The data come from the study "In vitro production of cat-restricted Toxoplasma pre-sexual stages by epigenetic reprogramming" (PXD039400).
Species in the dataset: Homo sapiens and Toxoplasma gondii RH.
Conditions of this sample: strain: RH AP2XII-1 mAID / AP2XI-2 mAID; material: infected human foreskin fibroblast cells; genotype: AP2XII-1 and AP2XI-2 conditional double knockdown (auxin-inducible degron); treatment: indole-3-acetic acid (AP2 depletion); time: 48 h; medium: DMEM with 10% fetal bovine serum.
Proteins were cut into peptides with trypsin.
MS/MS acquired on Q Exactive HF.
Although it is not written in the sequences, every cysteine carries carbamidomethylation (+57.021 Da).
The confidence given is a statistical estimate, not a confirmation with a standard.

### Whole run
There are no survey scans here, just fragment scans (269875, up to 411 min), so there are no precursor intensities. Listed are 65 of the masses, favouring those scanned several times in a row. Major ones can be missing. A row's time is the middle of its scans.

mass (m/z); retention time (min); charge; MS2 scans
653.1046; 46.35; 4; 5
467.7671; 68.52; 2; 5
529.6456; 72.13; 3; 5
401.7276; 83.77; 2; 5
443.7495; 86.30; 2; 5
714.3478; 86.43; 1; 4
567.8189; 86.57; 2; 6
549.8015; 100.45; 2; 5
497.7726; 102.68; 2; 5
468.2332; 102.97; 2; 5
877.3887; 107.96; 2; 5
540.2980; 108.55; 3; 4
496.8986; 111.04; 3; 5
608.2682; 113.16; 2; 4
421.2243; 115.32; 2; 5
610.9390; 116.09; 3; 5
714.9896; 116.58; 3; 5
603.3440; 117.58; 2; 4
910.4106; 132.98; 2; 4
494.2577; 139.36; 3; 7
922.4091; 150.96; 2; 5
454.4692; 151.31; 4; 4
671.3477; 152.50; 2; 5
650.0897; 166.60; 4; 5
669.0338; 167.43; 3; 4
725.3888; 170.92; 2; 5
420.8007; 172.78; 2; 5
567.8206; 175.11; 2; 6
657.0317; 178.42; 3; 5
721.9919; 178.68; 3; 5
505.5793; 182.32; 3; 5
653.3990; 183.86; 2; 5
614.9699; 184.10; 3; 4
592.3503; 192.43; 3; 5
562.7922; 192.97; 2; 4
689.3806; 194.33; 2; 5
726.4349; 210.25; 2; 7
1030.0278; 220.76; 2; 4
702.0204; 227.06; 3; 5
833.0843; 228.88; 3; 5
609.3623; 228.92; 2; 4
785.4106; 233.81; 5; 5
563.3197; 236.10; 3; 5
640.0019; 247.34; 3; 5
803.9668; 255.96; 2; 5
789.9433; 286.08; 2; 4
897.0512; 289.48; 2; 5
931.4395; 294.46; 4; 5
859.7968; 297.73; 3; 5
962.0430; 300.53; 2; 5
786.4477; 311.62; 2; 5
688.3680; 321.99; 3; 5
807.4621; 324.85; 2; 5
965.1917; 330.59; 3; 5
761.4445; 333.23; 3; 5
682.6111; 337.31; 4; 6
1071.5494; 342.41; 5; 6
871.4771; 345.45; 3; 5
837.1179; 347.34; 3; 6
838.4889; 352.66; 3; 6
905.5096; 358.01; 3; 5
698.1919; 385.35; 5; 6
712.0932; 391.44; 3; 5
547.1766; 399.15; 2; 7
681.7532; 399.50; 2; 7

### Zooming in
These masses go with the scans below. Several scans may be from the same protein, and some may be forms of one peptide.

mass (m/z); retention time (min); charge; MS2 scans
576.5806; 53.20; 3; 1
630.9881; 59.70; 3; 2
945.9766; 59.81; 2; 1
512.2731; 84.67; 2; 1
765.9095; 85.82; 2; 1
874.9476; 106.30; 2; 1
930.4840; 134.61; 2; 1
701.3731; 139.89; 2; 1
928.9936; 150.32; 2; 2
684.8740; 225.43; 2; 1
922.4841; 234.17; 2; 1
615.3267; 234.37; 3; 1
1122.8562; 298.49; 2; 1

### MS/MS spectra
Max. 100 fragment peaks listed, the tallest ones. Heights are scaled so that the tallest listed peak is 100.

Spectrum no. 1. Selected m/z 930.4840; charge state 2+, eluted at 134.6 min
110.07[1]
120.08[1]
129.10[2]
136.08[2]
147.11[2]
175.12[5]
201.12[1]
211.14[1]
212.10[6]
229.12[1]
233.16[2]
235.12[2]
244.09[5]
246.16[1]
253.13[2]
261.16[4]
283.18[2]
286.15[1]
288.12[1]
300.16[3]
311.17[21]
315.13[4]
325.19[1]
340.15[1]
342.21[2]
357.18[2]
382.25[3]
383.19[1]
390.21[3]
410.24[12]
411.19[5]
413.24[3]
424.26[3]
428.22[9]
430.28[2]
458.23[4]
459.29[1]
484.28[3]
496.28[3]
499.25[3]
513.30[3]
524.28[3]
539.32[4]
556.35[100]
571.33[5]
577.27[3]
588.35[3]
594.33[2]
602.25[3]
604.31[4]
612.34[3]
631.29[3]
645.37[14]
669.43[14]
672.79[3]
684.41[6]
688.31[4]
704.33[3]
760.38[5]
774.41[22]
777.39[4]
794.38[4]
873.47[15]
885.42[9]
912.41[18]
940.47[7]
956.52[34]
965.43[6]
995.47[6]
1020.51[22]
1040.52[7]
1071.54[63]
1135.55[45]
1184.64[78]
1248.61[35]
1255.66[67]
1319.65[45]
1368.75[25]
Candidates, best first:
#1 LAQDLALDM[Oxidation]VEGSAALAR [0.98]
From: Pyrroline-5-carboxylate reductase (TGVEG_236070, V4YRT0, Toxoplasma gondii)
Interpreted peaks: y12-CH4SO 1184.64; y13-CH4SO 1255.66; y11-CH4SO 1071.54; y11 1135.55; y13 1319.65; y10-CH4SO 956.52; y14-CH4SO 1368.75; y8 774.41; y10 1020.51; y7 645.37; b4 428.22; b4-NH3 411.19; y6-NH3 571.33; y1 175.12; internal AQD 315.13; b6 612.34; internal DLA 300.16; y6 588.35; internal DLAL 413.24; b5-NH3 524.28; b6-H2O 594.33; y4 430.28; internal QDL 357.18; y2 246.16

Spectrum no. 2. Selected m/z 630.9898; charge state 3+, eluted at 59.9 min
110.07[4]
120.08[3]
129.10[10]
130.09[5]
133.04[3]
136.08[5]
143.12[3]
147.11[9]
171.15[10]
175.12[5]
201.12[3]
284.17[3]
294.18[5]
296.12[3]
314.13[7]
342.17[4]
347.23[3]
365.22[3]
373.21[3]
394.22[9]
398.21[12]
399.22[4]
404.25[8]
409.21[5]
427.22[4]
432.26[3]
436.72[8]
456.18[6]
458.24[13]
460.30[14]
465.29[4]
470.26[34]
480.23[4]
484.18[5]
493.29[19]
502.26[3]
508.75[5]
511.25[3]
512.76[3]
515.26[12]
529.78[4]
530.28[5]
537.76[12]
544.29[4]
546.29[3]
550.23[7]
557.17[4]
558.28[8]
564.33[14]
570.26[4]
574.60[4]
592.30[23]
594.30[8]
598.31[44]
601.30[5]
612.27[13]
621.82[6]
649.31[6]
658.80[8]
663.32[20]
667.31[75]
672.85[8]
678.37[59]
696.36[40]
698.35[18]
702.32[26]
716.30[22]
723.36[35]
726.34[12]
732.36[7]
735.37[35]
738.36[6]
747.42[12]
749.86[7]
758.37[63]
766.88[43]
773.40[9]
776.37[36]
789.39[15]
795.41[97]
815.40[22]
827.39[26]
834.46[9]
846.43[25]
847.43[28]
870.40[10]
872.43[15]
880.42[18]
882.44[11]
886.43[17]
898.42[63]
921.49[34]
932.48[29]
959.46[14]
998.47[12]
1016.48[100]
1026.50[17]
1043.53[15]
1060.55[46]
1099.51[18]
Candidates, best first:
#1 VVCSTGQVQHVTTEAFK [0.90]
From: SRS13 (BN1205_053085, A0A0F7USE9, Toxoplasma gondii)
Interpreted peaks: y7 795.41; y14-NH3^2 758.37; y9 1060.55; y14^2 766.88; y6 696.36; y13^2 723.36; y8 932.48; y9-NH3 1043.53; b9 959.46; y8-NH3^2 458.24; y7^2 398.21; y1-H2O 129.10; a2 171.15; y1 147.11; y12^2 672.85; y1-NH3 130.09; y2 294.18; immonium H 110.07; y3 365.22; immonium F 120.08; immonium C(cam) 133.04

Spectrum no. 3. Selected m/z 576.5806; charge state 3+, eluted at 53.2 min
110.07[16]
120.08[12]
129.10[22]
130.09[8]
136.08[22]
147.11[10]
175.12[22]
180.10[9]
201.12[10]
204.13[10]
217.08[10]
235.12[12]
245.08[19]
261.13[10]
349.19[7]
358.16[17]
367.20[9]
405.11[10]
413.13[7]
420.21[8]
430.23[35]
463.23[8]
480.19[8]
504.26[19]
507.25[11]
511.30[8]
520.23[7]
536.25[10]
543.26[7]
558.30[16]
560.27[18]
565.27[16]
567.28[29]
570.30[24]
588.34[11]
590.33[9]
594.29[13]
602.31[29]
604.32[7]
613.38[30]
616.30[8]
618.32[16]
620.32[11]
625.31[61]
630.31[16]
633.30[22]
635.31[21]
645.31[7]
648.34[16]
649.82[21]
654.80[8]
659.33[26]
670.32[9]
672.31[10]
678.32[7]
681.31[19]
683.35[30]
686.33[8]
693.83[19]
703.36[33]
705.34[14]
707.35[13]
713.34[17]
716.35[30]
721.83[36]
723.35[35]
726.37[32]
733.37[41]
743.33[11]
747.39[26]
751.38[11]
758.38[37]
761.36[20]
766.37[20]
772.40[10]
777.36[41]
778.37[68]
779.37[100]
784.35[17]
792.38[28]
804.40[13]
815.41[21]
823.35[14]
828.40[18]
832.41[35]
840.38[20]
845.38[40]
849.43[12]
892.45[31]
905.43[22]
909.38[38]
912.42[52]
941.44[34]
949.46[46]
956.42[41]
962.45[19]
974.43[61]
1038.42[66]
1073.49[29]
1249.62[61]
Candidates, best first: no peptide assigned

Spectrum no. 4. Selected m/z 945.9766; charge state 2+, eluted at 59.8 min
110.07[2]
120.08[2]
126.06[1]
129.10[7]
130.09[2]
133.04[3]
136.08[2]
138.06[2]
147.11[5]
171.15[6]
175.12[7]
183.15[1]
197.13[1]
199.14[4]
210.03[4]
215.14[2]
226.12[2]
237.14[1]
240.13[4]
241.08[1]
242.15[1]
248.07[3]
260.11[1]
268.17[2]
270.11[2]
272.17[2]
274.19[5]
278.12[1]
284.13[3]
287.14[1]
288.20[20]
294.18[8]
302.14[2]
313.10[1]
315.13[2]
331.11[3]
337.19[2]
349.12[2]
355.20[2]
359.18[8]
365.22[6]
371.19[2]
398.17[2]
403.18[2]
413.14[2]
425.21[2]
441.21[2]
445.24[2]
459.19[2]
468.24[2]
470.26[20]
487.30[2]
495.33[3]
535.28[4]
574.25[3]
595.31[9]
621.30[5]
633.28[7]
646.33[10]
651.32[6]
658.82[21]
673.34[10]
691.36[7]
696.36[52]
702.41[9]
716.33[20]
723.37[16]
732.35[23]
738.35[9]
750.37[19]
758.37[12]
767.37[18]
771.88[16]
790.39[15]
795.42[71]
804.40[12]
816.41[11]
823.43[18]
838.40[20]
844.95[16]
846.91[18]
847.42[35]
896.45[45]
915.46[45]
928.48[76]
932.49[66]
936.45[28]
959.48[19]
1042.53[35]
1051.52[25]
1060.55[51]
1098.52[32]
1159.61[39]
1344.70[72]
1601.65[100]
The same neutral mass as scan 2, in a different charge state and at about the same time. The peaks in common include scan 2's y1, y2, y3, y6, y7, y8, y9 and y13^2.
Candidates, best first:
#1 VVCSTGQVQHVTTEAFK [0.99]
From: SRS13 (BN1205_053085, A0A0F7USE9, Toxoplasma gondii)
Interpreted peaks: y12 1344.70; y7 795.42; y8 932.49; y6 696.36; y9 1060.55; y16^2 896.45; y8-NH3 915.46; y10 1159.61; y9-H2O 1042.53; y15-NH3^2 838.40; b9 959.48; y15^2 846.91; y13^2 723.37; b15-H2O^2 790.39; y14-NH3^2 758.37; y5 595.31; b3 359.18; y2 294.18; y1-H2O 129.10; a2 171.15; y3 365.22; y1 147.11; b2 199.14; immonium C(cam) 133.04; internal CS 248.07; internal CST-H2O 331.11; internal TEA-H2O 284.13; y1-NH3 130.09; internal TEA 302.14; internal TTEA 403.18; internal CST 349.12; immonium F 120.08; immonium H 110.07; internal VC 260.11; internal TGQ 287.14; internal HV 237.14

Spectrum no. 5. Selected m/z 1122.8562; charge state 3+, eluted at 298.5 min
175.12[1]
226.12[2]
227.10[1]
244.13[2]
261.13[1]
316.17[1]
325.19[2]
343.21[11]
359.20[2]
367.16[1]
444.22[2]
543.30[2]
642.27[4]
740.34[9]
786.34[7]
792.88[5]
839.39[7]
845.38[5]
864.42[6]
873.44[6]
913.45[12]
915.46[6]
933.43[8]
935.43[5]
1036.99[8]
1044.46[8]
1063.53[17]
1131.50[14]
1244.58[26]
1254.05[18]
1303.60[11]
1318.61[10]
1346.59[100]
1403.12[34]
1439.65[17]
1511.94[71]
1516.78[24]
Candidates, best first:
#1 GVSVFALGEGCTDEDRVTVESLMTAVGSCYR as its M+1 isotope [0.90]
From: Pyrroline-5-carboxylate reductase (TGVEG_236070, V4YRT0, Toxoplasma gondii)
Interpreted peaks: y24^2 1346.59; y25^2 1403.12; y11 1244.58; y9 1044.46; y18^2 1036.99; y5 642.27; b6-H2O 543.30; b3 244.13; b3-H2O 226.12; b4-H2O 325.19; y1 175.12

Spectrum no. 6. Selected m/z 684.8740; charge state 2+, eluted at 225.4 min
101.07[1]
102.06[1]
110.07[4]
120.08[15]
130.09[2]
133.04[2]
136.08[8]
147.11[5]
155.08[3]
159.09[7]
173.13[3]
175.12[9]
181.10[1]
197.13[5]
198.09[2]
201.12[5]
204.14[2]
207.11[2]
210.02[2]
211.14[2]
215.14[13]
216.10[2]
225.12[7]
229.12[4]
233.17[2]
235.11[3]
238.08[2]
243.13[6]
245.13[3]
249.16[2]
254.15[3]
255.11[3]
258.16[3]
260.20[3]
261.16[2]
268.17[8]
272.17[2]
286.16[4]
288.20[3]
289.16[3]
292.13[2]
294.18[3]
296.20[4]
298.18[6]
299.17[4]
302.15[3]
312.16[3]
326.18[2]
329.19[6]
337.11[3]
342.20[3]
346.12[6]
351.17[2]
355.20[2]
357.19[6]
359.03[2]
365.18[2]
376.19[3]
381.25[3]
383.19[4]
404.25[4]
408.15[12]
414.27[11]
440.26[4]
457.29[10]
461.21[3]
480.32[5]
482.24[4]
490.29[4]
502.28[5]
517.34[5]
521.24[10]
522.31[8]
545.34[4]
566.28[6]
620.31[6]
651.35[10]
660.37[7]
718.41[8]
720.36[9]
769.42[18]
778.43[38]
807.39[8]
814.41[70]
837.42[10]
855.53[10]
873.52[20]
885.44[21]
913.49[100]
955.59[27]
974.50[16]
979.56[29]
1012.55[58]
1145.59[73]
Candidates, best first:
#1 VAWVVYEYLAR [0.98]
From: Erythroblast macrophage protein EMP (BN1205_080950, A0A125YH57, Toxoplasma gondii)
Interpreted peaks: y7 913.49; y6 814.41; y8 1012.55; y5 651.35; y1 175.12; immonium Y 136.08; y4 522.31; immonium W 159.09; b3 357.19; y5^2 326.18; immonium E 102.06

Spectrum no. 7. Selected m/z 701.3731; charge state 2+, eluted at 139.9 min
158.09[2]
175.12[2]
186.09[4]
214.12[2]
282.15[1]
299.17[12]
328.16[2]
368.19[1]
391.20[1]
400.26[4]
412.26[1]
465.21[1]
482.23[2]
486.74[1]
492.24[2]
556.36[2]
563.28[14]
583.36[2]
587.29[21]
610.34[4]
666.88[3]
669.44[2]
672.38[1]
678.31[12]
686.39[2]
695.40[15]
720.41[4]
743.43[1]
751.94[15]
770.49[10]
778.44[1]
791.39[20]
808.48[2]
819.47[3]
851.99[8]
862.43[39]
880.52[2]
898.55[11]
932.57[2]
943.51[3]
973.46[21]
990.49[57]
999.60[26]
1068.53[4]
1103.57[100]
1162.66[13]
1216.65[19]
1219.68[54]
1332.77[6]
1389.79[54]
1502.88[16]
Candidates, best first:
#1 NAIIQAIDATTDR [0.99]
From: Pyrroline-5-carboxylate reductase (TGVEG_236070, V4YRT0, Toxoplasma gondii)
Interpreted peaks: y10 1103.57; y9 990.49; y8 862.43; y9-NH3 973.46; y7 791.39; y11 1216.65; y5 563.28; b3 299.17; y6 678.31; b2 186.09; y4 492.24; a2 158.09; y1 175.12; b3-NH3 282.15; y9-H2O^2 486.74; b4 412.26; y3 391.20
Probable second peptide in the scan: VNNASLIGLGYTQTLRPGVK (3+, m/z 701.07): b2 214.12; b3 328.16; y4 400.26; y6 669.44; y7 770.49; y8 898.55; y9 999.60; y10 1162.66; y11 1219.68; y12 1332.77; y13 1389.79; y14 1502.88

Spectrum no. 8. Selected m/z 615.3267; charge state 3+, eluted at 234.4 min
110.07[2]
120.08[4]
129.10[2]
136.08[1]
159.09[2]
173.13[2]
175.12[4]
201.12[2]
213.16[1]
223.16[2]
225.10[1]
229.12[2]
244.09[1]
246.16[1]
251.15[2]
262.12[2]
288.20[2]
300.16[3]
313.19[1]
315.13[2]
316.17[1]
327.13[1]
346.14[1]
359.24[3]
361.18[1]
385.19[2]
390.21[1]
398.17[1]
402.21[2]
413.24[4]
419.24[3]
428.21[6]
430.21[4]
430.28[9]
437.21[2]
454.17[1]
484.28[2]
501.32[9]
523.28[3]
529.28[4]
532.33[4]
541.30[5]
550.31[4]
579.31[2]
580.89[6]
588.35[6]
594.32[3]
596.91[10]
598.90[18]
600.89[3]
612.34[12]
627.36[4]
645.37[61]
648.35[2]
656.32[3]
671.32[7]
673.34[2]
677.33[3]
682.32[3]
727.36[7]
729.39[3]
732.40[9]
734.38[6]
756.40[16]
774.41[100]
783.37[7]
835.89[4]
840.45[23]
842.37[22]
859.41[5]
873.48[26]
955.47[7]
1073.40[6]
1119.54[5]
Compared with scan 1, the neutral mass is about 16.00 Da lighter. The peaks in common include scan 1's b4, b6, y1, y2, y4, y6, y7 and y8. Shifted by that mass: that scan's y11 to 1119.54.
Candidates, best first:
#1 LAQDLALDMVEGSAALAR [0.99]
From: Pyrroline-5-carboxylate reductase (TGVEG_236070, V4YRT0, Toxoplasma gondii)
Interpreted peaks: y8 774.41; y7 645.37; y9 873.48; b8 840.45; y8-H2O 756.40; b6 612.34; y5 501.32; y4 430.28; b4 428.21; y6 588.35; y11 1119.54; b5 541.30; y1 175.12; y7-H2O 627.36; internal DLAL 413.24; b6-H2O 594.32; y3 359.24; internal DLA 300.16; internal DL-CO 201.12; internal DL 229.12; internal AQD 315.13; y2 246.16; internal QD 244.09; b3 313.19

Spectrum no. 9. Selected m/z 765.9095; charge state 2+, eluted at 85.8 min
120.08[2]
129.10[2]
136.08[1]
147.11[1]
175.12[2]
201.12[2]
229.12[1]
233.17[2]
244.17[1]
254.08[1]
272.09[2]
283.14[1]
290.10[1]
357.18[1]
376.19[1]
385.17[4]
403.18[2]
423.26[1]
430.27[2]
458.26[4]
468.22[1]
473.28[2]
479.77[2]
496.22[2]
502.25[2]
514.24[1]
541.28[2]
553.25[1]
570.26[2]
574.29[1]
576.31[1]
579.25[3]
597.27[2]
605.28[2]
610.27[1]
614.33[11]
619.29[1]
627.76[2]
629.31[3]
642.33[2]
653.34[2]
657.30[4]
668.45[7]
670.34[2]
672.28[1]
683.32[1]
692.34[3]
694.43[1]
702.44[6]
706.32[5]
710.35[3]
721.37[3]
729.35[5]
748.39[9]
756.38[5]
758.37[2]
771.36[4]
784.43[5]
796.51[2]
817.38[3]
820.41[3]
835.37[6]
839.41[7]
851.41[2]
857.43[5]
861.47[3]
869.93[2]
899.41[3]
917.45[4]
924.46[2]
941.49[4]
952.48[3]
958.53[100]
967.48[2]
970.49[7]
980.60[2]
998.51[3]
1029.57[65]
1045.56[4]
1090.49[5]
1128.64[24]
Candidates, best first:
#1 DSSLVAPSTSIGAAVR [0.90]
From: Ppg3, putative (BN1205_023810, A0A0F7UXB2, Toxoplasma gondii)
Interpreted peaks: y10 958.53; y11 1029.57; y12 1128.64; b4-H2O 385.17; y10-NH3 941.49; y9 861.47; b4 403.18; y1 175.12; b3-H2O 272.09; b7 670.34; internal SL 201.12; y10^2 479.77; b5 502.25; y5 473.28; internal APST 357.18; b3 290.10

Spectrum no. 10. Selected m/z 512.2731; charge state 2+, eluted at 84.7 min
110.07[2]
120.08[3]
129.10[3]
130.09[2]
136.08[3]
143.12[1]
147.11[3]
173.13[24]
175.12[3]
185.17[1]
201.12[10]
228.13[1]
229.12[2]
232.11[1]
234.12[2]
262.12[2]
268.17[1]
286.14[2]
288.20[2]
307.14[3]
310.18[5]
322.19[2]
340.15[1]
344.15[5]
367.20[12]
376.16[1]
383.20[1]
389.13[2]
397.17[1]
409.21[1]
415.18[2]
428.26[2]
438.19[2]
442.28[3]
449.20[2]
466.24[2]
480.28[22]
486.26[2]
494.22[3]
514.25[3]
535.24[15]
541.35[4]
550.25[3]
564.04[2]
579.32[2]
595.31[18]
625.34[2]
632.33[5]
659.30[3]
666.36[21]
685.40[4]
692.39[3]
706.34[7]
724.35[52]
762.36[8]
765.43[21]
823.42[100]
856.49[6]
Candidates, best first:
#1 SLVEDLGYK [0.99]
From: Pyrroline-5-carboxylate reductase (TGVEG_236070, V4YRT0, Toxoplasma gondii)
Interpreted peaks: y7 823.42; y6 724.35; a2 173.13; y4 480.28; y5 595.31; y3 367.20; b2 201.12; y6-H2O 706.34; y2 310.18; internal VED 344.15; y1 147.11; immonium Y 136.08; y1-H2O 129.10; internal VE 229.12; internal EDLG 415.18; internal DLG 286.14; internal DLGY 449.20; y1-NH3 130.09

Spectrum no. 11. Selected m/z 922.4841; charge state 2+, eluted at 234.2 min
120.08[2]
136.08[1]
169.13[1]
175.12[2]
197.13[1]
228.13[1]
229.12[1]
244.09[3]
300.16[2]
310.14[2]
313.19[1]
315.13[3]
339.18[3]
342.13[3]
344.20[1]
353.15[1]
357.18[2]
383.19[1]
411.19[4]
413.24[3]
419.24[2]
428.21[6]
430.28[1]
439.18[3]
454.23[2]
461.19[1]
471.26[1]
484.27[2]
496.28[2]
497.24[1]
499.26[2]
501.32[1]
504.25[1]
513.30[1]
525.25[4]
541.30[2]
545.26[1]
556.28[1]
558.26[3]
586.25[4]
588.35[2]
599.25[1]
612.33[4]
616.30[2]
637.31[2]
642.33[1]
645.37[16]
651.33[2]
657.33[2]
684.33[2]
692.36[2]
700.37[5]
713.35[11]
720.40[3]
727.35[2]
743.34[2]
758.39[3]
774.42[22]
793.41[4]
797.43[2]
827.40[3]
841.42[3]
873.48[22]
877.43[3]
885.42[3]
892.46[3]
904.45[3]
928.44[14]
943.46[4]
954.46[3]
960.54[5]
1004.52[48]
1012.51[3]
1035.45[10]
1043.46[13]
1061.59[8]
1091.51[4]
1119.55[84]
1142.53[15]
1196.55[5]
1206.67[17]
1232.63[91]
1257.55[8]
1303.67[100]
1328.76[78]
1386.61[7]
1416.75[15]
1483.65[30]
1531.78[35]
The same neutral mass as scan 8, in a different charge state and at about the same time. The peaks in common include that scan's y1, y4, y5, y6, y7, y8, y9 and y11.
Candidates, best first:
#1 LAQDLALDMVEGSAALAR [0.99]
From: Pyrroline-5-carboxylate reductase (TGVEG_236070, V4YRT0, Toxoplasma gondii)
Interpreted peaks: y13 1303.67; y12 1232.63; y11 1119.55; y10 1004.52; y15 1531.78; y8 774.42; y9 873.48; y7 645.37; y14 1416.75; b4 428.21; y14-NH3^2 700.37; b6 612.33; b4-NH3 411.19; internal AQD 315.13; b9-NH3 954.46; internal QD 244.09; internal DLAL 413.24; y1 175.12; internal DLA 300.16; b5 541.30; y6 588.35; y5 501.32; y4 430.28; b3 313.19; internal DL 229.12; a5 513.30
Probable second peptide in the scan: VQEPVFPPDEFPEDVDTNPMYFR (3+, m/z 923.42): b2 228.13; b3 357.18; b4 454.23; y5 713.35; b7 797.43; y7 928.44; y8 1043.46; y9 1142.53; y10 1257.55; y12 1483.65

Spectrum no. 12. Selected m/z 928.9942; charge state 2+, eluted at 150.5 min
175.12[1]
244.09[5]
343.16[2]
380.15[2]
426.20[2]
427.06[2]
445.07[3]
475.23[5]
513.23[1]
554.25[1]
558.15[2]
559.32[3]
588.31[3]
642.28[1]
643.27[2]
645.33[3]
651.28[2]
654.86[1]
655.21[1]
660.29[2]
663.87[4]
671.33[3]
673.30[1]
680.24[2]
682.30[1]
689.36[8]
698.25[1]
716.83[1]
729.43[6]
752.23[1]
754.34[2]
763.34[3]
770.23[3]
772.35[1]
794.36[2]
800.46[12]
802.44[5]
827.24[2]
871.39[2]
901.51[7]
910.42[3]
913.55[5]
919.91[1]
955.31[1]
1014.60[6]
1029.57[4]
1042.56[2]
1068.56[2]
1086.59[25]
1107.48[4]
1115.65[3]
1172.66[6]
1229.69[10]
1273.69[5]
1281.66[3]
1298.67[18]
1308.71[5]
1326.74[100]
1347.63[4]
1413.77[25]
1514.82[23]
Candidates, best first:
#1 DQVTSPGGTTIAGIAALER [0.99]
From: Pyrroline-5-carboxylate reductase (TGVEG_236070, V4YRT0, Toxoplasma gondii)
Interpreted peaks: y14 1326.74; y15 1413.77; y16 1514.82; b14 1298.67; y8 800.46; y13 1229.69; y10 1014.60; y12 1172.66; y7 729.43; b2 244.09; y9 913.55; y14^2 663.87; y11 1115.65; y5 559.32; b3 343.16; b4-H2O 426.20; b5-H2O 513.23; y14-H2O^2 654.86; y1 175.12

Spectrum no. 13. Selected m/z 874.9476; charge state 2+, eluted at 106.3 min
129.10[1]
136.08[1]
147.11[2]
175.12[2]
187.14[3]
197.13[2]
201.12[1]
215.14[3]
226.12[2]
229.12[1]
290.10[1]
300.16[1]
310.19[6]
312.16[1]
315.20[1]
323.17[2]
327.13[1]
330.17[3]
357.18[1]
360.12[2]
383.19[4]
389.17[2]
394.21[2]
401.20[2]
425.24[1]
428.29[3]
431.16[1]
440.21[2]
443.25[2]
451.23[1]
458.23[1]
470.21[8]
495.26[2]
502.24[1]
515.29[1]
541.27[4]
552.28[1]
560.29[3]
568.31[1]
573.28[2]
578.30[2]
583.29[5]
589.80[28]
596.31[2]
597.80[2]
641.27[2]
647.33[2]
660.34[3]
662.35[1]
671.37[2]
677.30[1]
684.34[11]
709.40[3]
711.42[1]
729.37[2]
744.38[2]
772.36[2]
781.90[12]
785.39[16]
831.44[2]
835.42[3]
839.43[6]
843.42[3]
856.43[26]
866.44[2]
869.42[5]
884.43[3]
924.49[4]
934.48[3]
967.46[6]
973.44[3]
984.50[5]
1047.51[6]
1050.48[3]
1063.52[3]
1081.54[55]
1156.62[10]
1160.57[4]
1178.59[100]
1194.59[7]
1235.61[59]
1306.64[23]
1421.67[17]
Candidates, best first:
#1 LTLDAGPPQATTLCYK [0.99]
From: SRS13 (BN1205_053085, A0A0F7USE9, Toxoplasma gondii)
Interpreted peaks: y10 1178.59; y11 1235.61; y9 1081.54; y10^2 589.80; y7 856.43; y12 1306.64; y13 1421.67; y6 785.39; y5 684.34; y3 470.21; y8-NH3 967.46; y8 984.50; y4 583.29; y10-H2O 1160.57; y9^2 541.27; b2 215.14; internal TLD 330.17; y9-H2O 1063.52; a2 187.14; internal PPQ 323.17; internal TLDA 401.20; prec-NH3^2 866.44; b2-H2O 197.13; internal PPQATT 596.31; internal PPQA 394.21; b4 443.25; internal PQ 226.12; y1 147.11; internal PPQAT 495.26; immonium Y 136.08; internal TLD-H2O 312.16; y1-H2O 129.10; b4-H2O 425.24; internal LD-CO 201.12; internal LD 229.12; internal LDAG 357.18; internal LDA 300.16

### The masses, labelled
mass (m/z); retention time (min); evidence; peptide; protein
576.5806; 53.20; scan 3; no label; -
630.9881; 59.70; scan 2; VVCSTGQVQHVTTEAFK; SRS13 (A0A0F7USE9)
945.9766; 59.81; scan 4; VVCSTGQVQHVTTEAFK; SRS13 (A0A0F7USE9)
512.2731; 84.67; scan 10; SLVEDLGYK; Pyrroline-5-carboxylate reductase (V4YRT0)
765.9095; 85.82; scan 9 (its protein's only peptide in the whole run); DSSLVAPSTSIGAAVR; Ppg3, putative (A0A0F7UXB2) (rests on one peptide)
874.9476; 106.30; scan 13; LTLDAGPPQATTLCYK; SRS13 (A0A0F7USE9)
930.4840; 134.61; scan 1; LAQDLALDM[Oxidation]VEGSAALAR; Pyrroline-5-carboxylate reductase (V4YRT0)
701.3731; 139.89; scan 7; NAIIQAIDATTDR; Pyrroline-5-carboxylate reductase (V4YRT0)
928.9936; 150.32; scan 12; DQVTSPGGTTIAGIAALER; Pyrroline-5-carboxylate reductase (V4YRT0)
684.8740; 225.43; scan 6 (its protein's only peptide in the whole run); VAWVVYEYLAR; Erythroblast macrophage protein EMP (A0A125YH57) (rests on one peptide)
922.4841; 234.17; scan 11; LAQDLALDMVEGSAALAR; Pyrroline-5-carboxylate reductase (V4YRT0)
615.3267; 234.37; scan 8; LAQDLALDMVEGSAALAR; Pyrroline-5-carboxylate reductase (V4YRT0)
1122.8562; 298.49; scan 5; GVSVFALGEGCTDEDRVTVESLMTAVGSCYR as its M+1 isotope; Pyrroline-5-carboxylate reductase (V4YRT0)

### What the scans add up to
- Scans 1, 5, 7, 8, 10, 11 and 12: 5 peptides of Pyrroline-5-carboxylate reductase (TGVEG_236070, V4YRT0, Toxoplasma gondii). These scans cover residues 102-110, 190-220, 260-277, 290-308 and 313-325 of its 331 residues.
- Scans 2, 4 and 13: 2 peptides of SRS13 (BN1205_053085, A0A0F7USE9, Toxoplasma gondii). These scans cover residues 666-682 and 744-759 of its 815 residues.